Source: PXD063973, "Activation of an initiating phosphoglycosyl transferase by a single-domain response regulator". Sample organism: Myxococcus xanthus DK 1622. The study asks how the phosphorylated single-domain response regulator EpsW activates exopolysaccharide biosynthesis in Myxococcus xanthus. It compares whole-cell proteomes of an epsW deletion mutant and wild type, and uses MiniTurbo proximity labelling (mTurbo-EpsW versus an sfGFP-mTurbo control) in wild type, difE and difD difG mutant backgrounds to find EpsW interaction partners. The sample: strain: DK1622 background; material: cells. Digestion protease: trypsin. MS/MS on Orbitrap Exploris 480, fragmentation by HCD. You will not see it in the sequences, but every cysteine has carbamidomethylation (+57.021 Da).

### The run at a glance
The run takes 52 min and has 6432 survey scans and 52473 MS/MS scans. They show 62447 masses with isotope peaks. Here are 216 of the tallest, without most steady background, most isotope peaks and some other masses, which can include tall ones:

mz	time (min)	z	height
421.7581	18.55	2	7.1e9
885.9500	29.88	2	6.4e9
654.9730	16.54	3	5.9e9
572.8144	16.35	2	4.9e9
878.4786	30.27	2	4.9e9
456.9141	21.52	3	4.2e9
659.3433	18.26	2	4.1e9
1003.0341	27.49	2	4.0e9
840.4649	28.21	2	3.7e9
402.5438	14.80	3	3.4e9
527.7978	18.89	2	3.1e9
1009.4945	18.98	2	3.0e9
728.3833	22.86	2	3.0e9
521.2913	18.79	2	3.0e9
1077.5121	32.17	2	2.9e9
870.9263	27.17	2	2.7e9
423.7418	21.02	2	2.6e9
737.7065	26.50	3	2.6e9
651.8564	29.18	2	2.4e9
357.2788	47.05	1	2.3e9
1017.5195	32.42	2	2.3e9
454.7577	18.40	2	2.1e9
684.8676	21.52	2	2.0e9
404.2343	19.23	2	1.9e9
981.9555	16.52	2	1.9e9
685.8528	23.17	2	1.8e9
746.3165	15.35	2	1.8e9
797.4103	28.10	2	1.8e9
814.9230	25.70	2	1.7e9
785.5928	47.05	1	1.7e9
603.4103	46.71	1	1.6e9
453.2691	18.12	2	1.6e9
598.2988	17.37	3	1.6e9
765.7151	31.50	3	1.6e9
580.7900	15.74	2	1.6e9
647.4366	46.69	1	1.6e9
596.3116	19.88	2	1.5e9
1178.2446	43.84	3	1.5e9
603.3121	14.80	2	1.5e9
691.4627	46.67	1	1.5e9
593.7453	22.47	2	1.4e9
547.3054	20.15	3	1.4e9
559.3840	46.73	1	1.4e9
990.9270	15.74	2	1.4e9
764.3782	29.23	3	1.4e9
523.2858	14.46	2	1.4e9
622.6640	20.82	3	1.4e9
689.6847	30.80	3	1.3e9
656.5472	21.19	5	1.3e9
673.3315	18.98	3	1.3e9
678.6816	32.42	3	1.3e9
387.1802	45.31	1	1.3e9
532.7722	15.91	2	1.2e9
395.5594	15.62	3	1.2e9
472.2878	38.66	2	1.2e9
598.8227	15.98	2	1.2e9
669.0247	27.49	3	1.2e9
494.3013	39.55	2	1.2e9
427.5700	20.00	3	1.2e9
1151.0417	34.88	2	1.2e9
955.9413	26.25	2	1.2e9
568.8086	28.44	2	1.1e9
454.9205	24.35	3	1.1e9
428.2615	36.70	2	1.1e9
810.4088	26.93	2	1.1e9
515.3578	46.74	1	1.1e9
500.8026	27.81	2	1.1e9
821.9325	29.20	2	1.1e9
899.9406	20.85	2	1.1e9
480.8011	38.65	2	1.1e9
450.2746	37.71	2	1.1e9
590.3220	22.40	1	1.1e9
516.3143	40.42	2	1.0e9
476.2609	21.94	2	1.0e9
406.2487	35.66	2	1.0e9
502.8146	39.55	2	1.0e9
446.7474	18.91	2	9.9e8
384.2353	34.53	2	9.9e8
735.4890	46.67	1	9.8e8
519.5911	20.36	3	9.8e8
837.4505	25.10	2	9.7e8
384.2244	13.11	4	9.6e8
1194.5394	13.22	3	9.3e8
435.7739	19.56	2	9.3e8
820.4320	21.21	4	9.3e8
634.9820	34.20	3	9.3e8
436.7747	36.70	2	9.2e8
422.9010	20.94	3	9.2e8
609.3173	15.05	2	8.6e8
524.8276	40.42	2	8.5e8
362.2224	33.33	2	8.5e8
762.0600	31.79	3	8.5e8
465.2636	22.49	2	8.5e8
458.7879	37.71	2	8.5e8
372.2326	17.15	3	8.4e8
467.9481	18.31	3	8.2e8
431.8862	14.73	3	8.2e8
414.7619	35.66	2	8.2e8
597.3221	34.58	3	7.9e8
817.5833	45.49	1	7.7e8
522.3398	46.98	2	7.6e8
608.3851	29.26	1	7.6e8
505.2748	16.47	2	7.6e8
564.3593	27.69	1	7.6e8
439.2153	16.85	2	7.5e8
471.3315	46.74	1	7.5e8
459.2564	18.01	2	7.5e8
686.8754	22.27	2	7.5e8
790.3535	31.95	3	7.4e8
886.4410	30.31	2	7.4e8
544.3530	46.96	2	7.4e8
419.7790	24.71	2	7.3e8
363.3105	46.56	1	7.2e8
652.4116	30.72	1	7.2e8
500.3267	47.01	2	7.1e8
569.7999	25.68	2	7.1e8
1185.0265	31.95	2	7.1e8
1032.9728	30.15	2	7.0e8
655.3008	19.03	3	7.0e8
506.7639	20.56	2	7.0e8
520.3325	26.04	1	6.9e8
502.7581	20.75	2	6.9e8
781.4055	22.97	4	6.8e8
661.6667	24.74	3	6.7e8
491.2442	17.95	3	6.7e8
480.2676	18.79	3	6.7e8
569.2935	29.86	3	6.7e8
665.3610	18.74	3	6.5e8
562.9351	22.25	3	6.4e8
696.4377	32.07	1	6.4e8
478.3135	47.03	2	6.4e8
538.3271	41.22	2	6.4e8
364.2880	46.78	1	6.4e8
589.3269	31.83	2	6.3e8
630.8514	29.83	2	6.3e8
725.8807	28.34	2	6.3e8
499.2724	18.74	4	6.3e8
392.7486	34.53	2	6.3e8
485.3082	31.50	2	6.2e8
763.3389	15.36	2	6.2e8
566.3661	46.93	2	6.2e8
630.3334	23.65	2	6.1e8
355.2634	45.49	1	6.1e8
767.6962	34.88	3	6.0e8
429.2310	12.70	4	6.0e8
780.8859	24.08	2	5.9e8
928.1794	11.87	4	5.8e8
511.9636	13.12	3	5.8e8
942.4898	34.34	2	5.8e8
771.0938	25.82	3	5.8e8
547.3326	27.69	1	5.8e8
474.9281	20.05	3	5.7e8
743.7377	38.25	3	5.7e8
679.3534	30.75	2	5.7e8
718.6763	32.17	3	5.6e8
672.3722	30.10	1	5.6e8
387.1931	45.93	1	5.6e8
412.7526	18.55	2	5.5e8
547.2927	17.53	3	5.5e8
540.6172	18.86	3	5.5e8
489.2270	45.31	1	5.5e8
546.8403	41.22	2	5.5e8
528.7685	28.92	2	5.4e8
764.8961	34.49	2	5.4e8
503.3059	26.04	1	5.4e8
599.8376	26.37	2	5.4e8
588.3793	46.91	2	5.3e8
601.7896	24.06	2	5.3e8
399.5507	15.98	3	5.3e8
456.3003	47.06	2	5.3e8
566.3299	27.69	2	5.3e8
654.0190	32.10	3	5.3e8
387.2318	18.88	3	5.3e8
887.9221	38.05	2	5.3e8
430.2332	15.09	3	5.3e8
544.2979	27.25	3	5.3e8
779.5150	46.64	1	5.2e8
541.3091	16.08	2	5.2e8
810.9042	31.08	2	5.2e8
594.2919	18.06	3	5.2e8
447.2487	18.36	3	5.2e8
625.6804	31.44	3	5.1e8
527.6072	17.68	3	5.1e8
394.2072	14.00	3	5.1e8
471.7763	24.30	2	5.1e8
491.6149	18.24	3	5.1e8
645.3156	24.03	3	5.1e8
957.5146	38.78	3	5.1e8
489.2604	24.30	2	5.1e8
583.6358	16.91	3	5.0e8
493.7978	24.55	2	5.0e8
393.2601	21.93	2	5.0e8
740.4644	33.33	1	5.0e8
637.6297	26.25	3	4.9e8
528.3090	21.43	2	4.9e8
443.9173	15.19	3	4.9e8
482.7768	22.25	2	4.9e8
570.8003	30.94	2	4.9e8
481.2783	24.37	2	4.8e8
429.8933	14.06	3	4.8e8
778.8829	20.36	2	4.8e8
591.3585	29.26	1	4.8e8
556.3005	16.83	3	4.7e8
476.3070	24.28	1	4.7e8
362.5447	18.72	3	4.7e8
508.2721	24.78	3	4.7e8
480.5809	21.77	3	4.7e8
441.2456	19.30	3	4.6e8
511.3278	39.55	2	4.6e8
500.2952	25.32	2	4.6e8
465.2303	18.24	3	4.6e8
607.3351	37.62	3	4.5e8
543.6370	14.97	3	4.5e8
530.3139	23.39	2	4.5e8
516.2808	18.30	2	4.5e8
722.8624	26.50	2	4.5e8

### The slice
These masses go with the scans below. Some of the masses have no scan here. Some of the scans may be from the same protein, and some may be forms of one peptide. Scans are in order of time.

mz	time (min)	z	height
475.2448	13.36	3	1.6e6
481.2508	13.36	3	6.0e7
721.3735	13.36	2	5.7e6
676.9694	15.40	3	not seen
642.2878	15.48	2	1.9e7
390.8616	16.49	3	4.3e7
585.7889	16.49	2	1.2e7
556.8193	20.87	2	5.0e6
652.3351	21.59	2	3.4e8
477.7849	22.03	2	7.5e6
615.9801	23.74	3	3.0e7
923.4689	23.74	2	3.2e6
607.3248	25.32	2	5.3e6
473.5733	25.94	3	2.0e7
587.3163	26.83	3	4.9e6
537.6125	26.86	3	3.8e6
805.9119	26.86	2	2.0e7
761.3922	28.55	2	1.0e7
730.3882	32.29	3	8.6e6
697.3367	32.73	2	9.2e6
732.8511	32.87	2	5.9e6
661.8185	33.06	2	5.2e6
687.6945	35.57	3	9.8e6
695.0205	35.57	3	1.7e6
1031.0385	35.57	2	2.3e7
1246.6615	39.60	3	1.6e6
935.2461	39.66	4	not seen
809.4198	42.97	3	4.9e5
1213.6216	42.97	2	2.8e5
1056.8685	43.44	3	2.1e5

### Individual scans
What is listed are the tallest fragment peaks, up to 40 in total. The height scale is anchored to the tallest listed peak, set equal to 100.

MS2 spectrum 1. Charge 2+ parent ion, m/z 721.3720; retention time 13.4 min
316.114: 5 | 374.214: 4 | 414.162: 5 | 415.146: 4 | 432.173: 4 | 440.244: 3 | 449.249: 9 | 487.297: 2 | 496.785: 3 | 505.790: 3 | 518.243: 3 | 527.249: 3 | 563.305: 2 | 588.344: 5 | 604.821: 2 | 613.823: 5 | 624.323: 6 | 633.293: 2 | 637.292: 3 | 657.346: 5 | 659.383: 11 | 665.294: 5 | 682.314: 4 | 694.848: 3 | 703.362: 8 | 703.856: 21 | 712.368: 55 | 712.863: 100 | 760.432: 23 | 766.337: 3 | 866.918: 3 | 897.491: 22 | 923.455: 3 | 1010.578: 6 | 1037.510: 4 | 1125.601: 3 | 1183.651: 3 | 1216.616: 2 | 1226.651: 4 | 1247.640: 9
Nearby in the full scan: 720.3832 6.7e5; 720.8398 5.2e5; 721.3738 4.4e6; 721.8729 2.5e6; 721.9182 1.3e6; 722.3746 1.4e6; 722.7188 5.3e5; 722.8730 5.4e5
Top candidate: QSTDLHTATLAQR, probability 99%
Peak labels: 712.863 (precursor-NH3^2), 712.368 (precursor-H2O^2), 760.432 (y7), 897.491 (y8), 659.383 (y6), 449.249 (y8^2), 1010.578 (y9), 414.162 (b4-H2O), 588.344 (y5), 657.346 (y12^2), 613.823 (y11^2), 665.294 (b6-NH3), 415.146 (b4-NH3), 374.214 (y3), 682.314 (b6), 1226.651 (y11), 432.173 (b4), 496.785 (y9-H2O^2), 505.790 (y9^2), 440.244 (y8-H2O^2), 766.337 (b7-NH3), 1125.601 (y10), 527.249 (b5-H2O), 604.821 (y11-H2O^2), 563.305 (y10^2), 487.297 (y4)

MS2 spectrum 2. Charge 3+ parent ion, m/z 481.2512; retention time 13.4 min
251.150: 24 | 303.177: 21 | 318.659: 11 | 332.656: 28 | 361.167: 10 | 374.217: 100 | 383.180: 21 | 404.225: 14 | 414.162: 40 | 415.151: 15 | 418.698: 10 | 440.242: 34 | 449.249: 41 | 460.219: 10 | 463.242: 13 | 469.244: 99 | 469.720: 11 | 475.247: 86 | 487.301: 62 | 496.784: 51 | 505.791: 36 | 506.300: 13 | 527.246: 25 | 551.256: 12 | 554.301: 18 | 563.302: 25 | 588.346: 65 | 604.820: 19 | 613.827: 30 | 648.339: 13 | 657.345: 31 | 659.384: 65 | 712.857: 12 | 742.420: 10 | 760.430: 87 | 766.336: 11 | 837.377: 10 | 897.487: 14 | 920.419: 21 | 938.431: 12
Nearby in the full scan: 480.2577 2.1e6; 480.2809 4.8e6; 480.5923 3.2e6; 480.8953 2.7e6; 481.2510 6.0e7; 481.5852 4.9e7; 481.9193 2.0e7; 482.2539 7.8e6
Same neutral mass as scan 1, at another charge and at about the same time. The peaks in common include scan 1's y6, y7, y8, y8^2, y9^2, y10^2, y11^2 and y12^2.
Top candidate: QSTDLHTATLAQR, probability 99%
Peak labels: 374.217 (y3), 760.430 (y7), 475.247 (precursor-H2O^3), 588.346 (y5), 659.384 (y6), 487.301 (y4), 496.784 (y9-H2O^2), 449.249 (y8^2), 414.162 (b4-H2O), 505.791 (y9^2), 440.242 (y8-H2O^2), 657.345 (y12^2), 613.827 (y11^2), 332.656 (b6-H2O^2), 527.246 (b5-H2O), 563.302 (y10^2), 251.150 (int. LH), 383.180 (b7-H2O^2), 303.177 (y2), 604.820 (y11-H2O^2), 554.301 (y10-H2O^2), 415.151 (b4-NH3), 897.487 (y8), 648.339 (y12-H2O^2), 766.336 (b7-NH3), 742.420 (y7-H2O), 837.377 (b8-NH3), 418.698 (b8-H2O^2)

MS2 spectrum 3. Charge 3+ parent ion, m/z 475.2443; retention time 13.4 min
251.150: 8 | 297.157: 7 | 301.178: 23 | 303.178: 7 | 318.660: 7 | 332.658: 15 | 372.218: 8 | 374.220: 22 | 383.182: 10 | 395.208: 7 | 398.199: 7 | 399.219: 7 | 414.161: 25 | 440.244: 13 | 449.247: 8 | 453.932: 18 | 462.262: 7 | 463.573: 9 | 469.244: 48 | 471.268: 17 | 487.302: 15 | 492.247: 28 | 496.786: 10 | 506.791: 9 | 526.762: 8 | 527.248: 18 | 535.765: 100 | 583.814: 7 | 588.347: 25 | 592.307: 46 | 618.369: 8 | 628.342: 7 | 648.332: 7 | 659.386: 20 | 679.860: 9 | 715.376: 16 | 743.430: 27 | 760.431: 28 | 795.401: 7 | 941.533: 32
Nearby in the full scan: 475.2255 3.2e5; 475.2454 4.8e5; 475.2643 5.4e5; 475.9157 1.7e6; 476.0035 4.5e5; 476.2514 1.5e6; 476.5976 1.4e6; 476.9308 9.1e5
Top candidate: QST[-18.0106]DLHTATLAQR, probability 20% / QSTDLHT[-18.0106]ATLAQR, probability 15% / QSTD[-18.0106]LHTATLAQR, probability 10% / QS[-18.0106]TDLHTATLAQR, probability 10%
The peaks do not settle the modification site.
Peak labels under the best match: 469.244 (precursor-H2O^3), 760.431 (y7), 588.347 (y5), 414.161 (b4), 374.220 (y3), 659.386 (y6), 527.248 (b5), 487.302 (y4), 332.658 (b6^2), 440.244 (y8-H2O^2), 383.182 (b7^2), 496.786 (y9-H2O^2), 449.247 (y8^2), 648.332 (y12^2), 303.178 (y2)

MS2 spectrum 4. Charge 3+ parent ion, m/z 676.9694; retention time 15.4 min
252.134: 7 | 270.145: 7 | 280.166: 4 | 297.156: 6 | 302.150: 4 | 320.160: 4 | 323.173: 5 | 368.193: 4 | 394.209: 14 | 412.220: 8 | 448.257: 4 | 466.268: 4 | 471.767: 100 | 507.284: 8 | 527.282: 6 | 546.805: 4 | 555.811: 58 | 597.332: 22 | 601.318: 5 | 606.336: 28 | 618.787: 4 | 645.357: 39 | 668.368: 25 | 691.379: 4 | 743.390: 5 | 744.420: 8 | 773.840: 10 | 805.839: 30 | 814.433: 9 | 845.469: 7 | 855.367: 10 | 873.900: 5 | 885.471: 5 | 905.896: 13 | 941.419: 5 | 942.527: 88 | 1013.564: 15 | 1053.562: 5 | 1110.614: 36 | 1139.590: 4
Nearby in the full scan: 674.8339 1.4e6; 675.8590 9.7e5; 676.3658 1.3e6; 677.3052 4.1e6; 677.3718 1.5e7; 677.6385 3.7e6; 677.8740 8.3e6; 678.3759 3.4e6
Top candidate: FATVGSDDQGM[+15.9949]RTDDLER, probability 90%
Peak labels: 805.839 (y14^2), 905.896 (y16^2), 773.840 (y14-CH4SO^2), 855.367 (y15^2), 873.900 (y16-CH4SO^2), 941.419 (y17^2), 302.150 (b3-H2O), 320.160 (b3), 618.787 (y10^2)
Probable co-eluting peptide: AATPAPTVPATAASK [z=2] - 412.220 (b5), 645.357 (y7), 744.420 (y8), 845.469 (y9), 942.527 (y10), 1013.564 (y11), 1110.614 (y12)

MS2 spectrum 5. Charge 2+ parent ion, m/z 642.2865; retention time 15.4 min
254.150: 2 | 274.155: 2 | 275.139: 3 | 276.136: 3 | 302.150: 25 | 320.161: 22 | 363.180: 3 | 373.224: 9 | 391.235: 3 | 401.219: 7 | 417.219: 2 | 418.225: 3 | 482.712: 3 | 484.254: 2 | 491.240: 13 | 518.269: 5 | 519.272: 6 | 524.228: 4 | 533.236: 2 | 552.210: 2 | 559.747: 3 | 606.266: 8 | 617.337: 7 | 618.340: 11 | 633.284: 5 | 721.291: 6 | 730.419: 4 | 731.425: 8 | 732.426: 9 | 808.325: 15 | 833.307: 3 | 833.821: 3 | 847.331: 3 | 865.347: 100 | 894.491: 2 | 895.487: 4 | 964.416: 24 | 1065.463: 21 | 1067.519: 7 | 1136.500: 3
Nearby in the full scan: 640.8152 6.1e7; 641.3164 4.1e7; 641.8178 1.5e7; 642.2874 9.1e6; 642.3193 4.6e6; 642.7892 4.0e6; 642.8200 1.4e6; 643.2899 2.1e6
Relative to scan 4, the neutral mass is about 745.33 Da lighter. The peaks in common include that scan's b3. Shifted by that mass, divided by the ion's charge: that scan's y15^2 to 482.712 (y9^2 here), y16^2 to 533.236 (y10^2 here).
Top candidate: FATVGSDDQGMR, probability 99%
Peak labels: 865.347 (y8), 302.150 (b3-H2O), 964.416 (y9), 320.161 (b3), 1065.463 (y10), 808.325 (y7), 491.240 (y4), 606.266 (y5), 401.219 (b4-H2O), 721.291 (y6), 633.284 (precursor-H2O^2), 524.228 (y10-H2O^2), 363.180 (y3), 847.331 (y8-H2O), 1136.500 (y11), 482.712 (y9^2), 559.747 (y11-H2O^2), 533.236 (y10^2)
Probable co-eluting peptide: SEGNYIVTGANR [z=2] - 417.219 (y4), 518.269 (y5), 617.337 (y6), 730.419 (y7)

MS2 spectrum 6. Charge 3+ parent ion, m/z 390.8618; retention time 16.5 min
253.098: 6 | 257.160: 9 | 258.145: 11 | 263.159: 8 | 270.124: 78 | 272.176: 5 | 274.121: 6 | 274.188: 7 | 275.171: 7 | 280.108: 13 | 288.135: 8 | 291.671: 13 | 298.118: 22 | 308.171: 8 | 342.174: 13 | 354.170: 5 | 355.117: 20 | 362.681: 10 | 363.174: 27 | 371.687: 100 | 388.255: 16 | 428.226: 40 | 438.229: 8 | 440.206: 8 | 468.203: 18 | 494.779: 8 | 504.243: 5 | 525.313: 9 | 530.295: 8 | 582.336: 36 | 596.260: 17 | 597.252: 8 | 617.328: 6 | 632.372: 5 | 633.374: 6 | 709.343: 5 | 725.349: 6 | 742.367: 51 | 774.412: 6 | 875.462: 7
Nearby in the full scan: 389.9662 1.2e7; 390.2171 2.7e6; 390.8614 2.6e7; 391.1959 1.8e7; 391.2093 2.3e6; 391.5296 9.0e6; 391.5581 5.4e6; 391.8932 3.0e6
Top candidate: EWICGHLQK, probability 99%
Peak labels: 371.687 (y6^2), 742.367 (y6), 428.226 (y7^2), 582.336 (y5), 363.174 (y6-NH3^2), 298.118 (b2-H2O), 355.117 (int. CGH), 468.203 (int. ICGH), 388.255 (y3), 291.671 (y5^2), 258.145 (y2-NH3), 525.313 (y4), 257.160 (y2-H2O), 288.135 (a2), 308.171 (int. GHL), 263.159 (y4^2), 275.171 (y2), 274.121 (int. IC)

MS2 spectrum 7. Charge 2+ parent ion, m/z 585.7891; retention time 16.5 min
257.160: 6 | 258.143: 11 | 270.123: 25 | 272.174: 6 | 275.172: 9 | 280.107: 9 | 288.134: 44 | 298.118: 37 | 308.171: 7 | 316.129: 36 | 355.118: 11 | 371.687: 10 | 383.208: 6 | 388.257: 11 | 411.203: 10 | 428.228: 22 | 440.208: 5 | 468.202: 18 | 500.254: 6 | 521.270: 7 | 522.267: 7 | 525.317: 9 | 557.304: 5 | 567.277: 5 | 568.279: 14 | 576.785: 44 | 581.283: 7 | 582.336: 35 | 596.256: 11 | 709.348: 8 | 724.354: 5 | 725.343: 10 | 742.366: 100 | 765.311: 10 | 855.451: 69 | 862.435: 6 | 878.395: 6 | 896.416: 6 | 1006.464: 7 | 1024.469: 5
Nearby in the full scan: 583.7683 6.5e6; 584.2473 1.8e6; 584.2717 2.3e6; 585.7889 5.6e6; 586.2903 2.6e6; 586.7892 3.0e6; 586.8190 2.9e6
Same neutral mass as scan 6, in a different charge state and at about the same time. Recurring here: scan 6's y2, y3, y4, y5, y6, y6^2 and y7^2.
Top candidate: EWICGHLQK, probability 99%
Peak labels: 742.366 (y6), 855.451 (y7), 288.134 (a2), 576.785 (precursor-H2O^2), 298.118 (b2-H2O), 316.129 (b2), 582.336 (y5), 428.228 (y7^2), 468.202 (int. ICGH), 258.143 (y2-NH3), 388.257 (y3), 355.118 (int. CGH), 411.203 (b3-H2O), 725.343 (y6-NH3), 765.311 (b6-H2O), 371.687 (y6^2), 525.317 (y4), 275.172 (y2), 521.270 (y8^2), 1006.464 (b8-H2O), 308.171 (int. GHL), 878.395 (b7-H2O), 257.160 (y2-H2O), 896.416 (b7), 1024.469 (b8)

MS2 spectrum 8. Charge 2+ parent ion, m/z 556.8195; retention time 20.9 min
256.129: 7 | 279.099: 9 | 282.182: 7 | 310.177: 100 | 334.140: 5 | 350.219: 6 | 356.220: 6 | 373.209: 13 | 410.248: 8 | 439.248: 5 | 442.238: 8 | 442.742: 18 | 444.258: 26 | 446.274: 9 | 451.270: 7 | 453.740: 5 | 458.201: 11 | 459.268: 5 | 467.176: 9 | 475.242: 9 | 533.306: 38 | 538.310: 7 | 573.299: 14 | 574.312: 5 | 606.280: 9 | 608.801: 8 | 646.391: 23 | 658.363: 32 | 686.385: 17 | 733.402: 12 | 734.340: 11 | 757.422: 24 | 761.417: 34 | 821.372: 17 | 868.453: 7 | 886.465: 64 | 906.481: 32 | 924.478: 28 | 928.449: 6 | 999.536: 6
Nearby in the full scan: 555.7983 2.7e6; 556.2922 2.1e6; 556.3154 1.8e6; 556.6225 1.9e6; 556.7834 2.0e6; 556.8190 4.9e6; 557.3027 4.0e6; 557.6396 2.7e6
Top candidate: IIEALEPATR, probability 99%
Peak labels: 886.465 (y8), 444.258 (y4), 757.422 (y7), 686.385 (y6), 573.299 (y5), 868.453 (y8-H2O), 356.220 (b3)

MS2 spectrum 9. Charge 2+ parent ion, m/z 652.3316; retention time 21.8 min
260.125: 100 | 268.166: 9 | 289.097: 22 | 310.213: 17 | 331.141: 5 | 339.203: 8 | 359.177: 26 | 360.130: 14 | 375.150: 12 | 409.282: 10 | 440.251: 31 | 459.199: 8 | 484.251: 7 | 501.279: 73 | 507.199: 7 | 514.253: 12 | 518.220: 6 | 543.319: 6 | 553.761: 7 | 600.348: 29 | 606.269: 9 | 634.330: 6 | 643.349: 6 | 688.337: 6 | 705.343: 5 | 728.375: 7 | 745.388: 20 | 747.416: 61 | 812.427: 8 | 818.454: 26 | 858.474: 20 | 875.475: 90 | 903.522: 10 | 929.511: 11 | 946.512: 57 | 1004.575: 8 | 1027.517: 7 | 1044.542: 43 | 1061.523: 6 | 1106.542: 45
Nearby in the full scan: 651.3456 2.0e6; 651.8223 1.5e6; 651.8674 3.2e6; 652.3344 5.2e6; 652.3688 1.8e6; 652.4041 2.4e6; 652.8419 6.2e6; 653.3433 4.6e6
Top candidate: KVLSDMAIADPSG, probability 90%
Peak labels: 260.125 (y3), 1044.542 (b10), 745.388 (b7), 858.474 (b8), 514.253 (b10-NH3^2), 375.150 (y4), 929.511 (b9), 1027.517 (b10-NH3), 543.319 (b5)

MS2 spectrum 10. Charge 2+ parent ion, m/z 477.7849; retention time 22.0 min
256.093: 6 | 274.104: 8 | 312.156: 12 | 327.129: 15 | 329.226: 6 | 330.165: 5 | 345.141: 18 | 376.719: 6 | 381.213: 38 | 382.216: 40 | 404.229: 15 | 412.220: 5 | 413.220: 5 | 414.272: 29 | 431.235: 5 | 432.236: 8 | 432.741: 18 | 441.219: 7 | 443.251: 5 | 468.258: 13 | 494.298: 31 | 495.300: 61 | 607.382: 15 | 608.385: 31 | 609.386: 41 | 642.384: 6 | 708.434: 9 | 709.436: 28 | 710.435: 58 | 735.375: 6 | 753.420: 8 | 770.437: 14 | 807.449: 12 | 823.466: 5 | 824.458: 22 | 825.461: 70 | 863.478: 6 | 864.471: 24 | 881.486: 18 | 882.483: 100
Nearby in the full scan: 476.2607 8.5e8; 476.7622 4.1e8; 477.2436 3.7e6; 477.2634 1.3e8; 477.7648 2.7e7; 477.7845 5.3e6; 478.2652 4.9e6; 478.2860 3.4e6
Top candidate: AIQLDPGLK, probability 90%
Peak labels: 414.272 (y4), 770.437 (y7), 753.420 (y7-NH3), 642.384 (y6), 376.719 (y7-H2O^2)
Probable co-eluting peptide: AGDTILFSK [z=2] - 345.141 (b4), 381.213 (y3), 494.298 (y4), 607.382 (y5), 708.434 (y6)

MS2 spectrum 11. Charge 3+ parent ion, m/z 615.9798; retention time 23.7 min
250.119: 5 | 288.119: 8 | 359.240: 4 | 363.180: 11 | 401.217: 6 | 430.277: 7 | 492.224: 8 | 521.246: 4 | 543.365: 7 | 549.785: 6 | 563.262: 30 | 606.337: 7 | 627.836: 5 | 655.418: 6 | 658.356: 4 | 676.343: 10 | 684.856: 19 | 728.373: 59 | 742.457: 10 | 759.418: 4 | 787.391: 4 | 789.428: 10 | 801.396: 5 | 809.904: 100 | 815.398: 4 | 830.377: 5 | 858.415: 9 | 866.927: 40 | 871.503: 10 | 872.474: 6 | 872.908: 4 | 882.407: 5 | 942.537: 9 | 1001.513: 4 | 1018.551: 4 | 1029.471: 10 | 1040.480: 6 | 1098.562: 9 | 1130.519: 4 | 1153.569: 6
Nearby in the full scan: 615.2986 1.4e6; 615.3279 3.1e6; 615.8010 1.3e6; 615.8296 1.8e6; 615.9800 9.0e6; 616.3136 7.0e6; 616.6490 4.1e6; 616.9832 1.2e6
Top candidate: LNYSNRPPDLIAEGMR, probability 99%
Peak labels: 809.904 (y14^2), 728.373 (y13^2), 866.927 (y15^2), 563.262 (y5), 684.856 (y12^2), 363.180 (y3), 676.343 (y6), 789.428 (y7), 858.415 (y15-NH3^2), 1098.562 (y10), 492.224 (y4), 1153.569 (b10-NH3), 549.785 (y10^2), 1040.480 (b9-NH3), 627.836 (y11^2), 801.396 (y14-NH3^2), 521.246 (int. YSNR), 1001.513 (y9)

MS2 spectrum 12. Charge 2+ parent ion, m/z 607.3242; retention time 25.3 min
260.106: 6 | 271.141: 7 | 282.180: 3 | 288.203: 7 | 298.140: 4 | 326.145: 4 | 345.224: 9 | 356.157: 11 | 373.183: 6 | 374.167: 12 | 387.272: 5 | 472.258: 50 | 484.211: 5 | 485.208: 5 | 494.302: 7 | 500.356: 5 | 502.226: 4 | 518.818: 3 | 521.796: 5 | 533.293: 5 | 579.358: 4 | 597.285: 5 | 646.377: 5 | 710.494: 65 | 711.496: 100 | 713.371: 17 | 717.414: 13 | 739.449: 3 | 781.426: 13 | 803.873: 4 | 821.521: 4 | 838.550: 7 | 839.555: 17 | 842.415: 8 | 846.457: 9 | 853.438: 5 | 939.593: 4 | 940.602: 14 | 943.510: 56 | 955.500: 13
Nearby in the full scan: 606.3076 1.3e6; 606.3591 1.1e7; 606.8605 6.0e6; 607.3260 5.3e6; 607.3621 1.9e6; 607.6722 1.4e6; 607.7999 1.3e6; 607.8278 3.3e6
Top candidate: GNVPEALADLSK, probability 99%
Peak labels: 943.510 (y9), 472.258 (y9^2), 717.414 (y7), 846.457 (y8), 271.141 (b3), 597.285 (int. PEALAD), 533.293 (y5), 646.377 (y6), 521.796 (y10^2), 298.140 (int. PEA)
Probable co-eluting peptide: ASNTQPILVLR [z=2] - 288.203 (y2), 374.167 (b4), 387.272 (y3), 500.356 (y4), 502.226 (b5), 710.494 (y6), 838.550 (y7), 939.593 (y8)

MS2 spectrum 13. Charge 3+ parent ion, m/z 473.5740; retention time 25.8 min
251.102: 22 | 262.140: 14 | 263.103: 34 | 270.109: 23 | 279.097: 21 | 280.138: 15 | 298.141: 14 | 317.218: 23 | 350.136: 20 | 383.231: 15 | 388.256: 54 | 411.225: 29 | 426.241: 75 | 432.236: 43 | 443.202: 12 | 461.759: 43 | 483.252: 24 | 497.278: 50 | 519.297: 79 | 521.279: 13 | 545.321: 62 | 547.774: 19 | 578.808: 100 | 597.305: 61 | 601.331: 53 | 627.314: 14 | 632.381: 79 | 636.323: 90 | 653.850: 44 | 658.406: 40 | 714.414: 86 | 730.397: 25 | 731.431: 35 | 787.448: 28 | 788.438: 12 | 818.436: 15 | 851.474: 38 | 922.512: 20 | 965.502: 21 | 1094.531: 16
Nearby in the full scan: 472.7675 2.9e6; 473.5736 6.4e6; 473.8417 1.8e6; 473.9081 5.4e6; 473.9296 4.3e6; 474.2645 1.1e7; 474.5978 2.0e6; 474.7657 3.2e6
Top candidate: FDYAAHLESLRP, probability 99%
Peak labels: 578.808 (y10^2), 636.323 (y11^2), 714.414 (y6), 426.241 (y7^2), 601.331 (y5), 497.278 (y9^2), 461.759 (y8^2), 851.474 (y7), 263.103 (b2), 251.102 (int. DY-CO), 279.097 (int. DY), 350.136 (int. DYA), 922.512 (y8), 280.138 (int. AAH), 627.314 (y11-H2O^2), 443.202 (int. YAAH)

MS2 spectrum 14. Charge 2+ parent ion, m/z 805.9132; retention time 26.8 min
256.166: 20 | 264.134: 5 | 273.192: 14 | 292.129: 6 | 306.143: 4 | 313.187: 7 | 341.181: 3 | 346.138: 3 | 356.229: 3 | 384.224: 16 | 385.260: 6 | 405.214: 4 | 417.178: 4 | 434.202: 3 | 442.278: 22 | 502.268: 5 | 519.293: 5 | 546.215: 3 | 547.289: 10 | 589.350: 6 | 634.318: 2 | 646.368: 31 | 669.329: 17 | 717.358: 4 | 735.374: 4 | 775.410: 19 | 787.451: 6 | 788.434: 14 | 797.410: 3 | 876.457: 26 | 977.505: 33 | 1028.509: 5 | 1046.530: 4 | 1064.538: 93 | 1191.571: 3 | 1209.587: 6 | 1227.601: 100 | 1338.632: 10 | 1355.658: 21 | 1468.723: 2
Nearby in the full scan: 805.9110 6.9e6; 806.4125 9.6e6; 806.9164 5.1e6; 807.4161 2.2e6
Top candidate: AALQYSTTEGFGPLR, probability 99%
Peak labels: 1227.601 (y11), 1064.538 (y10), 977.505 (y9), 646.368 (y6), 876.457 (y8), 442.278 (y4), 1355.658 (y12), 256.166 (b3), 775.410 (y7), 669.329 (y12-H2O^2), 384.224 (b4), 1338.632 (y12-NH3), 547.289 (b5), 313.187 (int. ALQ), 385.260 (y3), 1209.587 (y11-H2O), 292.129 (int. QY), 589.350 (y5), 519.293 (a5), 264.134 (int. QY-CO), 1046.530 (y10-H2O), 405.214 (int. LQY), 735.374 (b7), 717.358 (b7-H2O), 356.229 (a4), 634.318 (b6)

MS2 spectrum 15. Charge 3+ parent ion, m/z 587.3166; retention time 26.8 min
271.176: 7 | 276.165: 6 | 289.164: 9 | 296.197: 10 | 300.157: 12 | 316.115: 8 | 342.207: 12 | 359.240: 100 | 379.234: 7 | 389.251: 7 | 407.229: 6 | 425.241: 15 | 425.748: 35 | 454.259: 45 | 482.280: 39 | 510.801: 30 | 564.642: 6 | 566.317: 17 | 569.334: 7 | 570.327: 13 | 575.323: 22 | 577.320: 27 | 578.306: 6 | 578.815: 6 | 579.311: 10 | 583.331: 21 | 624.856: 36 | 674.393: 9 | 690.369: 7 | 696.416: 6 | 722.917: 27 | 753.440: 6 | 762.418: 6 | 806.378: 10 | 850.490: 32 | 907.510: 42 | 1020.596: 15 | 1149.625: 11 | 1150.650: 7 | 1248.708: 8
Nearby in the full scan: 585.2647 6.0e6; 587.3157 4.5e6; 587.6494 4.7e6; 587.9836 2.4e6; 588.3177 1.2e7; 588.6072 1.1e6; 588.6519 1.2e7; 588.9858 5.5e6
Top candidate: ADEPVVELGPGLGHLTR, probability 99%
Peak labels: 454.259 (y9^2), 907.510 (y9), 482.280 (y14^3), 624.856 (y12^2), 425.748 (y8^2), 850.490 (y8), 510.801 (y10^2), 722.917 (y14^2), 575.323 (y11^2), 583.331 (y5), 566.317 (y11-H2O^2), 425.241 (int. EPVV), 1020.596 (y10), 300.157 (int. ELG), 296.197 (int. PVV), 674.393 (y13^2), 316.115 (b3), 1248.708 (y12), 389.251 (y3), 276.165 (y2), 753.440 (y7), 696.416 (y6)

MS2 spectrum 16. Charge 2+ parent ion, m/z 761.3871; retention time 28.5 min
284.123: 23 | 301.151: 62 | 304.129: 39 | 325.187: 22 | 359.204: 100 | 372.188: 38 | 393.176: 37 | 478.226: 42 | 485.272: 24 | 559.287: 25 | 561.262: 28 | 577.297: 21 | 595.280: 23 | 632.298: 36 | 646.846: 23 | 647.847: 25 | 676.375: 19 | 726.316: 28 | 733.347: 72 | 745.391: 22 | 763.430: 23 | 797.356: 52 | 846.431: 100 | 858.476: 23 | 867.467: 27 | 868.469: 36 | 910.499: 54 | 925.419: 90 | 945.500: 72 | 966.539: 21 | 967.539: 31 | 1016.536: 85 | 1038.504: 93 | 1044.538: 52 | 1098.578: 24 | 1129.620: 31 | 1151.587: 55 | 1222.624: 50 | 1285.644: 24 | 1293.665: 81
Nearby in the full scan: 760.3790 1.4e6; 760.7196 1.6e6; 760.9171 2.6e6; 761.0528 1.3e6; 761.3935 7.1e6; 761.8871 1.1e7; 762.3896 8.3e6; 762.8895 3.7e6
Compared with scan 9, this peptide measures about 218.11 Da heavier. Recurring here: that scan's b7, b8 and b10. Moved by the same mass: scan 9's y3 to 478.226 (y5 here).
Top candidate: KVLSDMAIADPSGFA, probability 85%
Peak labels: 1044.538 (b10), 478.226 (y5), 1285.644 (b13), 858.476 (b8), 745.391 (b7)

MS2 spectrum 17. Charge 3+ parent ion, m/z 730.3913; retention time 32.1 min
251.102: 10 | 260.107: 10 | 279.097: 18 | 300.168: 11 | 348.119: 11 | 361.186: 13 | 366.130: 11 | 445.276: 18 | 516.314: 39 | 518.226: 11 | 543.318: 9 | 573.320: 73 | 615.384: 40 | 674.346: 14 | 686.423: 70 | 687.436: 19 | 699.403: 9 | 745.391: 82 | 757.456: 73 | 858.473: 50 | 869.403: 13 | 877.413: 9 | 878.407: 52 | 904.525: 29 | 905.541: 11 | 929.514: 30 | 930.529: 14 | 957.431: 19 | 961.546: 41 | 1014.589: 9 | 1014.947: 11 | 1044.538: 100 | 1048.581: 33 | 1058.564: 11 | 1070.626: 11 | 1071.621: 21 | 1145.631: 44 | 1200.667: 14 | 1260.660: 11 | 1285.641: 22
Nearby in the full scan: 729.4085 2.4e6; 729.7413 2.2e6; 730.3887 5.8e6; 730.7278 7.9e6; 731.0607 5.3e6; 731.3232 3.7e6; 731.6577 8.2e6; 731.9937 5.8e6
Against scan 16, this peptide measures about 667.39 Da heavier. The peaks in common include scan 16's b7, b8, b10 and b13. Shifted by that mass: scan 16's y5 to 1145.631 (y12 here).
Top candidate: KVLSDMAIADPSGFAAVANIAK, probability 99%
Peak labels: 1044.538 (b10), 745.391 (b7), 757.456 (y8), 573.320 (y12^2), 686.423 (y7), 858.473 (b8), 1145.631 (y12), 961.546 (y10), 615.384 (y6), 516.314 (y5), 1048.581 (y11), 929.514 (b9), 904.525 (y9), 1285.641 (b13), 445.276 (y4), 1260.660 (y13), 543.318 (b5)

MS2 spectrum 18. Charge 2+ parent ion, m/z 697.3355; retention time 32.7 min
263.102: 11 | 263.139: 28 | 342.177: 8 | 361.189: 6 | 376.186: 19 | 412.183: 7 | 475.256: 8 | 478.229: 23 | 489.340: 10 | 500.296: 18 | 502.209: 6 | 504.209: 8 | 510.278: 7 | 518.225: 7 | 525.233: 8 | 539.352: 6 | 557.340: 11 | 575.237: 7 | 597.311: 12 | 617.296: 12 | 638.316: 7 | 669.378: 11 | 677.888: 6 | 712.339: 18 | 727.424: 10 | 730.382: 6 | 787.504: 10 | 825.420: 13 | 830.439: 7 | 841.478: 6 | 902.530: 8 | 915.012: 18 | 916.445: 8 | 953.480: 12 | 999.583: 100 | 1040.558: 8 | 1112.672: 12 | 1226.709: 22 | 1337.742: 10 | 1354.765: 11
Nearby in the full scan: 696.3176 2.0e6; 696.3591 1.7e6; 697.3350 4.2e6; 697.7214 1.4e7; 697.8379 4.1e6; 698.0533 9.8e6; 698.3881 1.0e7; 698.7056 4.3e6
Compared with scan 16, the neutral mass is about 128.10 Da lighter. The peaks in common include scan 16's y5. Shifted by that mass: that scan's b7 to 617.296 (b6 here), b8 to 730.382 (b7 here), b10 to 916.445 (b9 here).
Top candidate: VLSDMAIADPSGFA, probability 60%
Peak labels: 478.229 (y5), 617.296 (b6), 916.445 (b9), 575.237 (y6-H2O), 730.382 (b7)

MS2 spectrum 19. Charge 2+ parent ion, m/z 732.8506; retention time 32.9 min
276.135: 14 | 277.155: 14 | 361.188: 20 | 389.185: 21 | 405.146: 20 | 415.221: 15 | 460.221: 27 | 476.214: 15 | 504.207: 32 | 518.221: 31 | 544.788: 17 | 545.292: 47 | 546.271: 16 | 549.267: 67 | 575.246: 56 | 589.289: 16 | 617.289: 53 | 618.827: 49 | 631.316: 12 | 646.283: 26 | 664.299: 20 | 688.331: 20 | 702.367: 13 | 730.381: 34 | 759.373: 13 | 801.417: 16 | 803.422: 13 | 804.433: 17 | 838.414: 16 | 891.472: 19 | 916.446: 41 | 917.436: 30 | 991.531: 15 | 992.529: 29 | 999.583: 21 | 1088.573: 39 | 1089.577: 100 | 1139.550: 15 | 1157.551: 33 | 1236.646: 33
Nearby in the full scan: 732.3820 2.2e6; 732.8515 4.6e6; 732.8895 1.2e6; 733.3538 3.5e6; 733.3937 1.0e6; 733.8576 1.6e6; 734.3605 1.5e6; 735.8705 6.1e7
Top candidate: VLSDMAIADPSGFAA, probability 90%
Peak labels: 549.267 (y6), 916.446 (b9), 730.381 (b7), 1157.551 (b12), 460.221 (int. PSGFA), 646.283 (y7-H2O), 389.185 (int. PSGF), 664.299 (y7), 405.146 (int. SDMA), 801.417 (b8), 415.221 (b4), 1139.550 (b12-H2O), 276.135 (int. GFA)

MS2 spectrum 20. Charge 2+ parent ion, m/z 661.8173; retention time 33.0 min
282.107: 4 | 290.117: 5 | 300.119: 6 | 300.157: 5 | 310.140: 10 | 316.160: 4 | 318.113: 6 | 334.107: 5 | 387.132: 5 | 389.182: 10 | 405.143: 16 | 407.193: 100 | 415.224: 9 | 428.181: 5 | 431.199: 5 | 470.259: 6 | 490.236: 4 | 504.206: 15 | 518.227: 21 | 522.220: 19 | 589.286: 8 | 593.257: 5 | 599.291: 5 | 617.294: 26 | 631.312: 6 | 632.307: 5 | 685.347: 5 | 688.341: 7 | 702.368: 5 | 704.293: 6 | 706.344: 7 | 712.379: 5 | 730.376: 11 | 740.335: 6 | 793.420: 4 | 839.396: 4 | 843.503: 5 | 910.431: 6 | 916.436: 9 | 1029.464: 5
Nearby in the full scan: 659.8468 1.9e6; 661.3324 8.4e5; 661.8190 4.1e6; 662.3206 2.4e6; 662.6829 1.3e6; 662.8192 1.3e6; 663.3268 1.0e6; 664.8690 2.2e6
Relative to scan 19, the neutral mass is about 142.07 Da lighter. Shared peaks include scan 19's b4, b7 and b9. Moved by the same mass: scan 19's y6 to 407.193 (y4 here), y7 to 522.220 (y5 here).
Top candidate: VLSDMAIADPSGF, probability 99%
Peak labels: 407.193 (y4), 617.294 (b6), 522.220 (y5), 405.143 (int. SDMA), 504.206 (y5-H2O), 730.376 (b7), 310.140 (y3), 389.182 (y4-H2O), 916.436 (b9), 415.224 (b4), 706.344 (y7), 688.341 (y7-H2O), 318.113 (int. DMA), 300.119 (int. DPS), 593.257 (y6), 431.199 (int. DMAI), 334.107 (int. SDM), 712.379 (b7-H2O), 599.291 (b6-H2O), 300.157 (int. IAD), 282.107 (int. DPS-H2O)

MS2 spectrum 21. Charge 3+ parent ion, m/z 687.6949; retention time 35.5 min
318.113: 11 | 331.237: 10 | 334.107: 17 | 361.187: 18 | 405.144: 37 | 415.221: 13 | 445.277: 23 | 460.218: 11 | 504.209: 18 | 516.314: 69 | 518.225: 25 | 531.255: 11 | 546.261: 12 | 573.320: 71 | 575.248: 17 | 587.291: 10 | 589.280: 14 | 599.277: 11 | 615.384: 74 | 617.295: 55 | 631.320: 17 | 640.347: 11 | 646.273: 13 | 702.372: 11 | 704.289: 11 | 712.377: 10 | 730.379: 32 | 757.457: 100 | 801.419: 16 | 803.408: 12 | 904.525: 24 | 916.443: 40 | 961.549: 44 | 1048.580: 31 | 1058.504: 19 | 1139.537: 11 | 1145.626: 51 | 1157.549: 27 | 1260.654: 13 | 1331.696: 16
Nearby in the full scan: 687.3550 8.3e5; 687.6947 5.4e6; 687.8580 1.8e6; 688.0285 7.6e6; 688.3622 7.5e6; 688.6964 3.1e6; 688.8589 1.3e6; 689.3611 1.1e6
Relative to scan 17, the neutral mass is about 128.09 Da lighter. Shared peaks include that scan's y6, y8, y9, y10, y11, y12, y12^2 and y13. Shifted by that mass: that scan's b5 to 415.221 (b4 here), b7 to 617.295 (b6 here), b8 to 730.379 (b7 here), b9 to 801.419 (b8 here), b10 to 916.443 (b9 here).
Top candidate: VLSDMAIADPSGFAAVANIAK, probability 99%
Peak labels: 757.457 (y8), 615.384 (y6), 573.320 (y12^2), 516.314 (y5), 617.295 (b6), 1145.626 (y12), 961.549 (y10), 916.443 (b9), 405.144 (int. SDMA), 730.379 (b7), 1048.580 (y11), 1157.549 (b12), 904.525 (y9), 445.277 (y4), 334.107 (int. SDM), 1331.696 (y14), 801.419 (b8), 1260.654 (y13), 415.221 (b4), 546.261 (b5), 460.218 (int. PSGFA), 318.113 (int. DMA), 1139.537 (b12-H2O), 531.255 (int. PSGFAA), 712.377 (b7-H2O), 331.237 (y3)

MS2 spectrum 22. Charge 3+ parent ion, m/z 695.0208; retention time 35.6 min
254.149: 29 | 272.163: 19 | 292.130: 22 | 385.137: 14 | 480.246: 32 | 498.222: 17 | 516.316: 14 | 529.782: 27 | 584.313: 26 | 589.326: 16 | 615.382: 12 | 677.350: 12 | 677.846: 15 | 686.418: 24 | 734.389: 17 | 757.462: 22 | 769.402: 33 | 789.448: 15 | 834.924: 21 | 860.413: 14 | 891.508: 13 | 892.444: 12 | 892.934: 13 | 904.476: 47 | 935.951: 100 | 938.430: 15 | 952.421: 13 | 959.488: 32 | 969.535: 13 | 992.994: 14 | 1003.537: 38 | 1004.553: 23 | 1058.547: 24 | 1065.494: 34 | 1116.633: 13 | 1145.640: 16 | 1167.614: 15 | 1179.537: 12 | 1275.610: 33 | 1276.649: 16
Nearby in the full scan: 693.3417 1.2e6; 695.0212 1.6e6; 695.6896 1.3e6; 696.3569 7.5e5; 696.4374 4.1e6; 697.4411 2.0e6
Compared with scan 21, the neutral mass is about 21.98 Da heavier. The peaks in common include that scan's y5, y6, y8 and y12. Shifted by that mass: that scan's b9 to 938.430, b12 to 1179.537.
Top candidate: VLSDMAIADPSGFAAVANIAK, carrying a sodium ion in place of a proton (+21.982 Da) at an undetermined site, probability 90%
Peak labels: 935.951 (y19^2), 769.402 (y16^2), 686.418 (y7), 757.462 (y8), 292.130 (int. SGF), 834.924 (y17^2), 1145.640 (y12), 677.846 (y14^2+i), 938.430 (b9), 516.316 (y5), 1179.537 (b12), 615.382 (y6), 677.350 (y14^2), 892.444 (y18^2)

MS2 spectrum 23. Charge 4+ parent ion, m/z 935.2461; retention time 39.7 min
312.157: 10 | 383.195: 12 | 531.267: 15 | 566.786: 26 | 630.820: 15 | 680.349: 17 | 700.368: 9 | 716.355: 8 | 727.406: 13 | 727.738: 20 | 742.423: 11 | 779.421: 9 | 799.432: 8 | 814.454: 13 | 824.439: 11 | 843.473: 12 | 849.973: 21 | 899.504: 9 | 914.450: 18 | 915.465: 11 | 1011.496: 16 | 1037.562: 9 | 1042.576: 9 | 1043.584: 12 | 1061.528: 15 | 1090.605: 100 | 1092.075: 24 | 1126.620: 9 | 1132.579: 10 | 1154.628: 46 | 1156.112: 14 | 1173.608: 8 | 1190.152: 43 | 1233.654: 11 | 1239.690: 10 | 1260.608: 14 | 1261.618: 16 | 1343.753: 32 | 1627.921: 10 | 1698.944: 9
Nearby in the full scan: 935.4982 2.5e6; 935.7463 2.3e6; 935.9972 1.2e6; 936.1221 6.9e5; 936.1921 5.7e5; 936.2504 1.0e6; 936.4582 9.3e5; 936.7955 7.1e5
Top candidate: VVSGNAATVDFAQVAGAPDVAVAGNLPYHLTSPILFR, probability 90%
Peak labels: 1090.605 (y20^2), 1154.628 (y22^2), 1190.152 (y23^2), 1343.753 (y11), 849.973 (y15^2), 727.738 (y20^3+i), 914.450 (b10), 1261.618 (b13+i), 1061.528 (b11), 1260.608 (b13), 727.406 (y20^3), 814.454 (y14^2), 383.195 (int. APDV), 1132.579 (b12), 312.157 (int. PDV), 1239.690 (y24^2), 1627.921 (y14), 700.368 (b8), 1698.944 (y15), 899.504 (y16^2), 799.432 (b9)

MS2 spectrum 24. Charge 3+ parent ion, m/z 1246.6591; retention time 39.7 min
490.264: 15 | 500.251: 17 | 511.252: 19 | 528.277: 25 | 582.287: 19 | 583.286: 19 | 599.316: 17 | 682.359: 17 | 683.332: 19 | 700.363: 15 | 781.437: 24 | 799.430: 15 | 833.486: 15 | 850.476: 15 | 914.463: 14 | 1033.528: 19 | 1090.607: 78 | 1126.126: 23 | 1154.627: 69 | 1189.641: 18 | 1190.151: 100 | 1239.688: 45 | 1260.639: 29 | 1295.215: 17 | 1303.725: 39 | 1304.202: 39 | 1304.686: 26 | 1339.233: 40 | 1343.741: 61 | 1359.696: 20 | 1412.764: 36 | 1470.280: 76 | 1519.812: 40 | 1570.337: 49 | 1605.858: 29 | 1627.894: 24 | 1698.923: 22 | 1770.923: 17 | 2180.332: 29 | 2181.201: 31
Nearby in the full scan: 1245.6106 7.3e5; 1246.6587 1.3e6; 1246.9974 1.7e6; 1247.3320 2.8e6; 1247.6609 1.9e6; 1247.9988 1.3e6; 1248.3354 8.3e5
Same neutral mass as scan 23, in a different charge state and at about the same time. Recurring here: scan 23's b10, y11, y14, y15, y20^2, y22^2, y23^2 and y24^2.
Top candidate: VVSGNAATVDFAQVAGAPDVAVAGNLPYHLTSPILFR, probability 90%
Peak labels: 1190.151 (y23^2), 1090.607 (y20^2), 1470.280 (y28^2), 1154.627 (y22^2), 1343.741 (y11), 1570.337 (y30^2), 1239.688 (y24^2), 1339.233 (y26^2), 1519.812 (y29^2), 1303.725 (y25^2), 1412.764 (y27^2), 1260.639 (b13), 1605.858 (y31^2), 528.277 (b6), 1627.894 (y14), 1126.126 (y21^2), 1698.923 (y15), 1359.696 (b14), 582.287 (b7-NH3), 683.332 (b8-NH3), 511.252 (b6-NH3), 1295.215 (y25-NH3^2), 599.316 (b7), 682.359 (b8-H2O), 833.486 (y7), 700.363 (b8), 799.430 (b9), 914.463 (b10)

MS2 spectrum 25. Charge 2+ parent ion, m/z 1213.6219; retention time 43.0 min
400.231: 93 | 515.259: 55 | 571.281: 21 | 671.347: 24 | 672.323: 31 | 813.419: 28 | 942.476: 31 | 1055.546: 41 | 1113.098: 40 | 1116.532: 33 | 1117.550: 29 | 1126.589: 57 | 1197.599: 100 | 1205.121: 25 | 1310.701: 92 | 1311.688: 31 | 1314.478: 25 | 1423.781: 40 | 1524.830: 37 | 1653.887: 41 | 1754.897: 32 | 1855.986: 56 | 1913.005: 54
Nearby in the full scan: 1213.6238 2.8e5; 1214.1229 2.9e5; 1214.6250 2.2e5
Top candidate: SDPTLGTTETLIAALEAAGVDPQR, probability 99%
Peak labels: 1197.599 (y12), 400.231 (y3), 1310.701 (y13), 1126.589 (y11), 1855.986 (y18), 515.259 (y4), 1913.005 (y19), 1653.887 (y16), 1055.546 (y10), 1423.781 (y14), 1524.830 (y15), 1116.532 (b11), 1754.897 (y17), 672.323 (b7), 942.476 (y9), 813.419 (y8), 1205.121 (precursor-NH3^2), 671.347 (y6), 571.281 (b6)

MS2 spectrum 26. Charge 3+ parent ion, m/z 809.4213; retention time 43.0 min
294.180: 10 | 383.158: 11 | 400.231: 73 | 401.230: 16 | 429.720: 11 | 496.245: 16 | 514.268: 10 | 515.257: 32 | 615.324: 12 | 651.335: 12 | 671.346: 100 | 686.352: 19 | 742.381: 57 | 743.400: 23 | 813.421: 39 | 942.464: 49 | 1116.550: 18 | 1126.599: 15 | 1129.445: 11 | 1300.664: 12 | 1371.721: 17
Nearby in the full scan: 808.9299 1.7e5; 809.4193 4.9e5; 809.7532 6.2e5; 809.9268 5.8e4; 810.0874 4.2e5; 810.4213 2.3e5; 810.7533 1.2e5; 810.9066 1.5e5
Same neutral mass as scan 25, at another charge and at about the same time. Recurring here: scan 25's b11, y3, y4, y6, y8, y9 and y11.
Top candidate: SDPTLGTTETLIAALEAAGVDPQR, probability 90%
Peak labels: 671.346 (y6), 400.231 (y3), 742.381 (y7), 942.464 (y9), 813.421 (y8), 515.257 (y4), 1116.550 (b11), 496.245 (b5-H2O), 1126.599 (y11), 1300.664 (b13), 383.158 (b4-H2O)

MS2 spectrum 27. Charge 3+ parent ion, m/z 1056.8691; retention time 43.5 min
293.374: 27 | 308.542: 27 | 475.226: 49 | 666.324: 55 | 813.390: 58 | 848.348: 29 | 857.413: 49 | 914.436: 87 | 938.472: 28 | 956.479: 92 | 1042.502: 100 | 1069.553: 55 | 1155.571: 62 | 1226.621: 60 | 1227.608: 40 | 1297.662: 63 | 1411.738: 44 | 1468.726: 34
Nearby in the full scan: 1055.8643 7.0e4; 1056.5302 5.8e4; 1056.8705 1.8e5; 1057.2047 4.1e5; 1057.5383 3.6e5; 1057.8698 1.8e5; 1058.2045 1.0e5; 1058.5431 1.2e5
Top candidate: VM[+15.9949]LDPGDLVIVENPSYLAALQTFGAYEAR, probability 90%
Peak labels: 1042.502 (y9), 956.479 (b9), 914.436 (y8), 1297.662 (b12), 1155.571 (y10), 1226.621 (y11), 813.390 (y7), 666.324 (y6), 1069.553 (b10), 475.226 (b4), 857.413 (b8), 1411.738 (b13), 938.472 (b9-H2O)

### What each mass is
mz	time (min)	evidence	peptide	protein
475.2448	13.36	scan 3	QST[-18.0106]DLHTATLAQR (only a guess)	Aminotransferase, class I and II family protein (Q1DFS9), if the peptide is right
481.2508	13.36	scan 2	QSTDLHTATLAQR	Aminotransferase, class I and II family protein (Q1DFS9)
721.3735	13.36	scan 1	QSTDLHTATLAQR	Aminotransferase, class I and II family protein (Q1DFS9)
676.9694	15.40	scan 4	FATVGSDDQGM[+15.9949]RTDDLER	Aminotransferase, class I and II family protein (Q1DFS9)
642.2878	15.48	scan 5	FATVGSDDQGMR	Aminotransferase, class I and II family protein (Q1DFS9)
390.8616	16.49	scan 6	EWICGHLQK	Aminotransferase, class I and II family protein (Q1DFS9)
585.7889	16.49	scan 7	EWICGHLQK	Aminotransferase, class I and II family protein (Q1DFS9)
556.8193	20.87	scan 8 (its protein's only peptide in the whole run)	IIEALEPATR	Serine/threonine protein kinase (A0A7Y4MPS5) (rests on one peptide)
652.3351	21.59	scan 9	KVLSDMAIADPSG	rplT
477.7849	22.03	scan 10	AIQLDPGLK	Tetratricopeptide repeat protein (Q1D9J4)
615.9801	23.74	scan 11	LNYSNRPPDLIAEGMR	Aminotransferase, class I and II family protein (Q1DFS9)
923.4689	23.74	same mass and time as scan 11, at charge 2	LNYSNRPPDLIAEGMR	Aminotransferase, class I and II family protein (Q1DFS9)
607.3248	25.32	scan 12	GNVPEALADLSK	Tetratricopeptide repeat protein (Q1D9J4)
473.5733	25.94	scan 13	FDYAAHLESLRP	Aminotransferase, class I and II family protein (Q1DFS9)
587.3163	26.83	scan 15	ADEPVVELGPGLGHLTR	rsmA
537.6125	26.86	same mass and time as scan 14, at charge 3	AALQYSTTEGFGPLR	Aminotransferase, class I and II family protein (Q1DFS9)
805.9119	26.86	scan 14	AALQYSTTEGFGPLR	Aminotransferase, class I and II family protein (Q1DFS9)
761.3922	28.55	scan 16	KVLSDMAIADPSGFA	rplT
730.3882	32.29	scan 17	KVLSDMAIADPSGFAAVANIAK	rplT
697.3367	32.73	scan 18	VLSDMAIADPSGFA (uncertain)	rplT, if the peptide is right
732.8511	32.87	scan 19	VLSDMAIADPSGFAA	rplT
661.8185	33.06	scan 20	VLSDMAIADPSGF	rplT
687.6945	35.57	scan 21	VLSDMAIADPSGFAAVANIAK	rplT
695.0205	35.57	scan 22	VLSDMAIADPSGFAAVANIAK plus a sodium ion in place of a proton (+21.982 Da), site not determined	rplT
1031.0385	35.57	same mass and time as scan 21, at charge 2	VLSDMAIADPSGFAAVANIAK	rplT
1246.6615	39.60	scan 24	VVSGNAATVDFAQVAGAPDVAVAGNLPYHLTSPILFR	rsmA
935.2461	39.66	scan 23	VVSGNAATVDFAQVAGAPDVAVAGNLPYHLTSPILFR	rsmA
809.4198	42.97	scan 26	SDPTLGTTETLIAALEAAGVDPQR	rsmA
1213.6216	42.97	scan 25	SDPTLGTTETLIAALEAAGVDPQR	rsmA
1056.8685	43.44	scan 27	VM[+15.9949]LDPGDLVIVENPSYLAALQTFGAYEAR	Aminotransferase, class I and II family protein (Q1DFS9)

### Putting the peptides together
- Scans 1, 2, 4, 5, 6, 7, 11, 13, 14 and 27: 8 peptides of Aminotransferase, class I and II family protein (MXAN_0212, Q1DFS9). These scans cover residues 74-97, 123-169, 274-286, 295-306 and 380-395 of its 406 residues. Scan 3 may belong here too.
- Scans 9, 16, 17, 19, 20, 21 and 22: 6 peptides of Large ribosomal subunit protein bL20 (rplT, Q1D6E1). These scans cover residues 92-113 of its 115 residues. Scan 18 may belong here too.
- Scans 10 and 12: 2 peptides of Tetratricopeptide repeat protein (MXAN_2459, Q1D9J4). These scans cover residues 134-154 of its 179 residues.
- Scans 15, 23, 24, 25 and 26: 3 peptides of Ribosomal RNA small subunit methyltransferase A (rsmA, Q1DAP2). These scans cover residues 41-57, 89-125 and 231-254 of its 283 residues.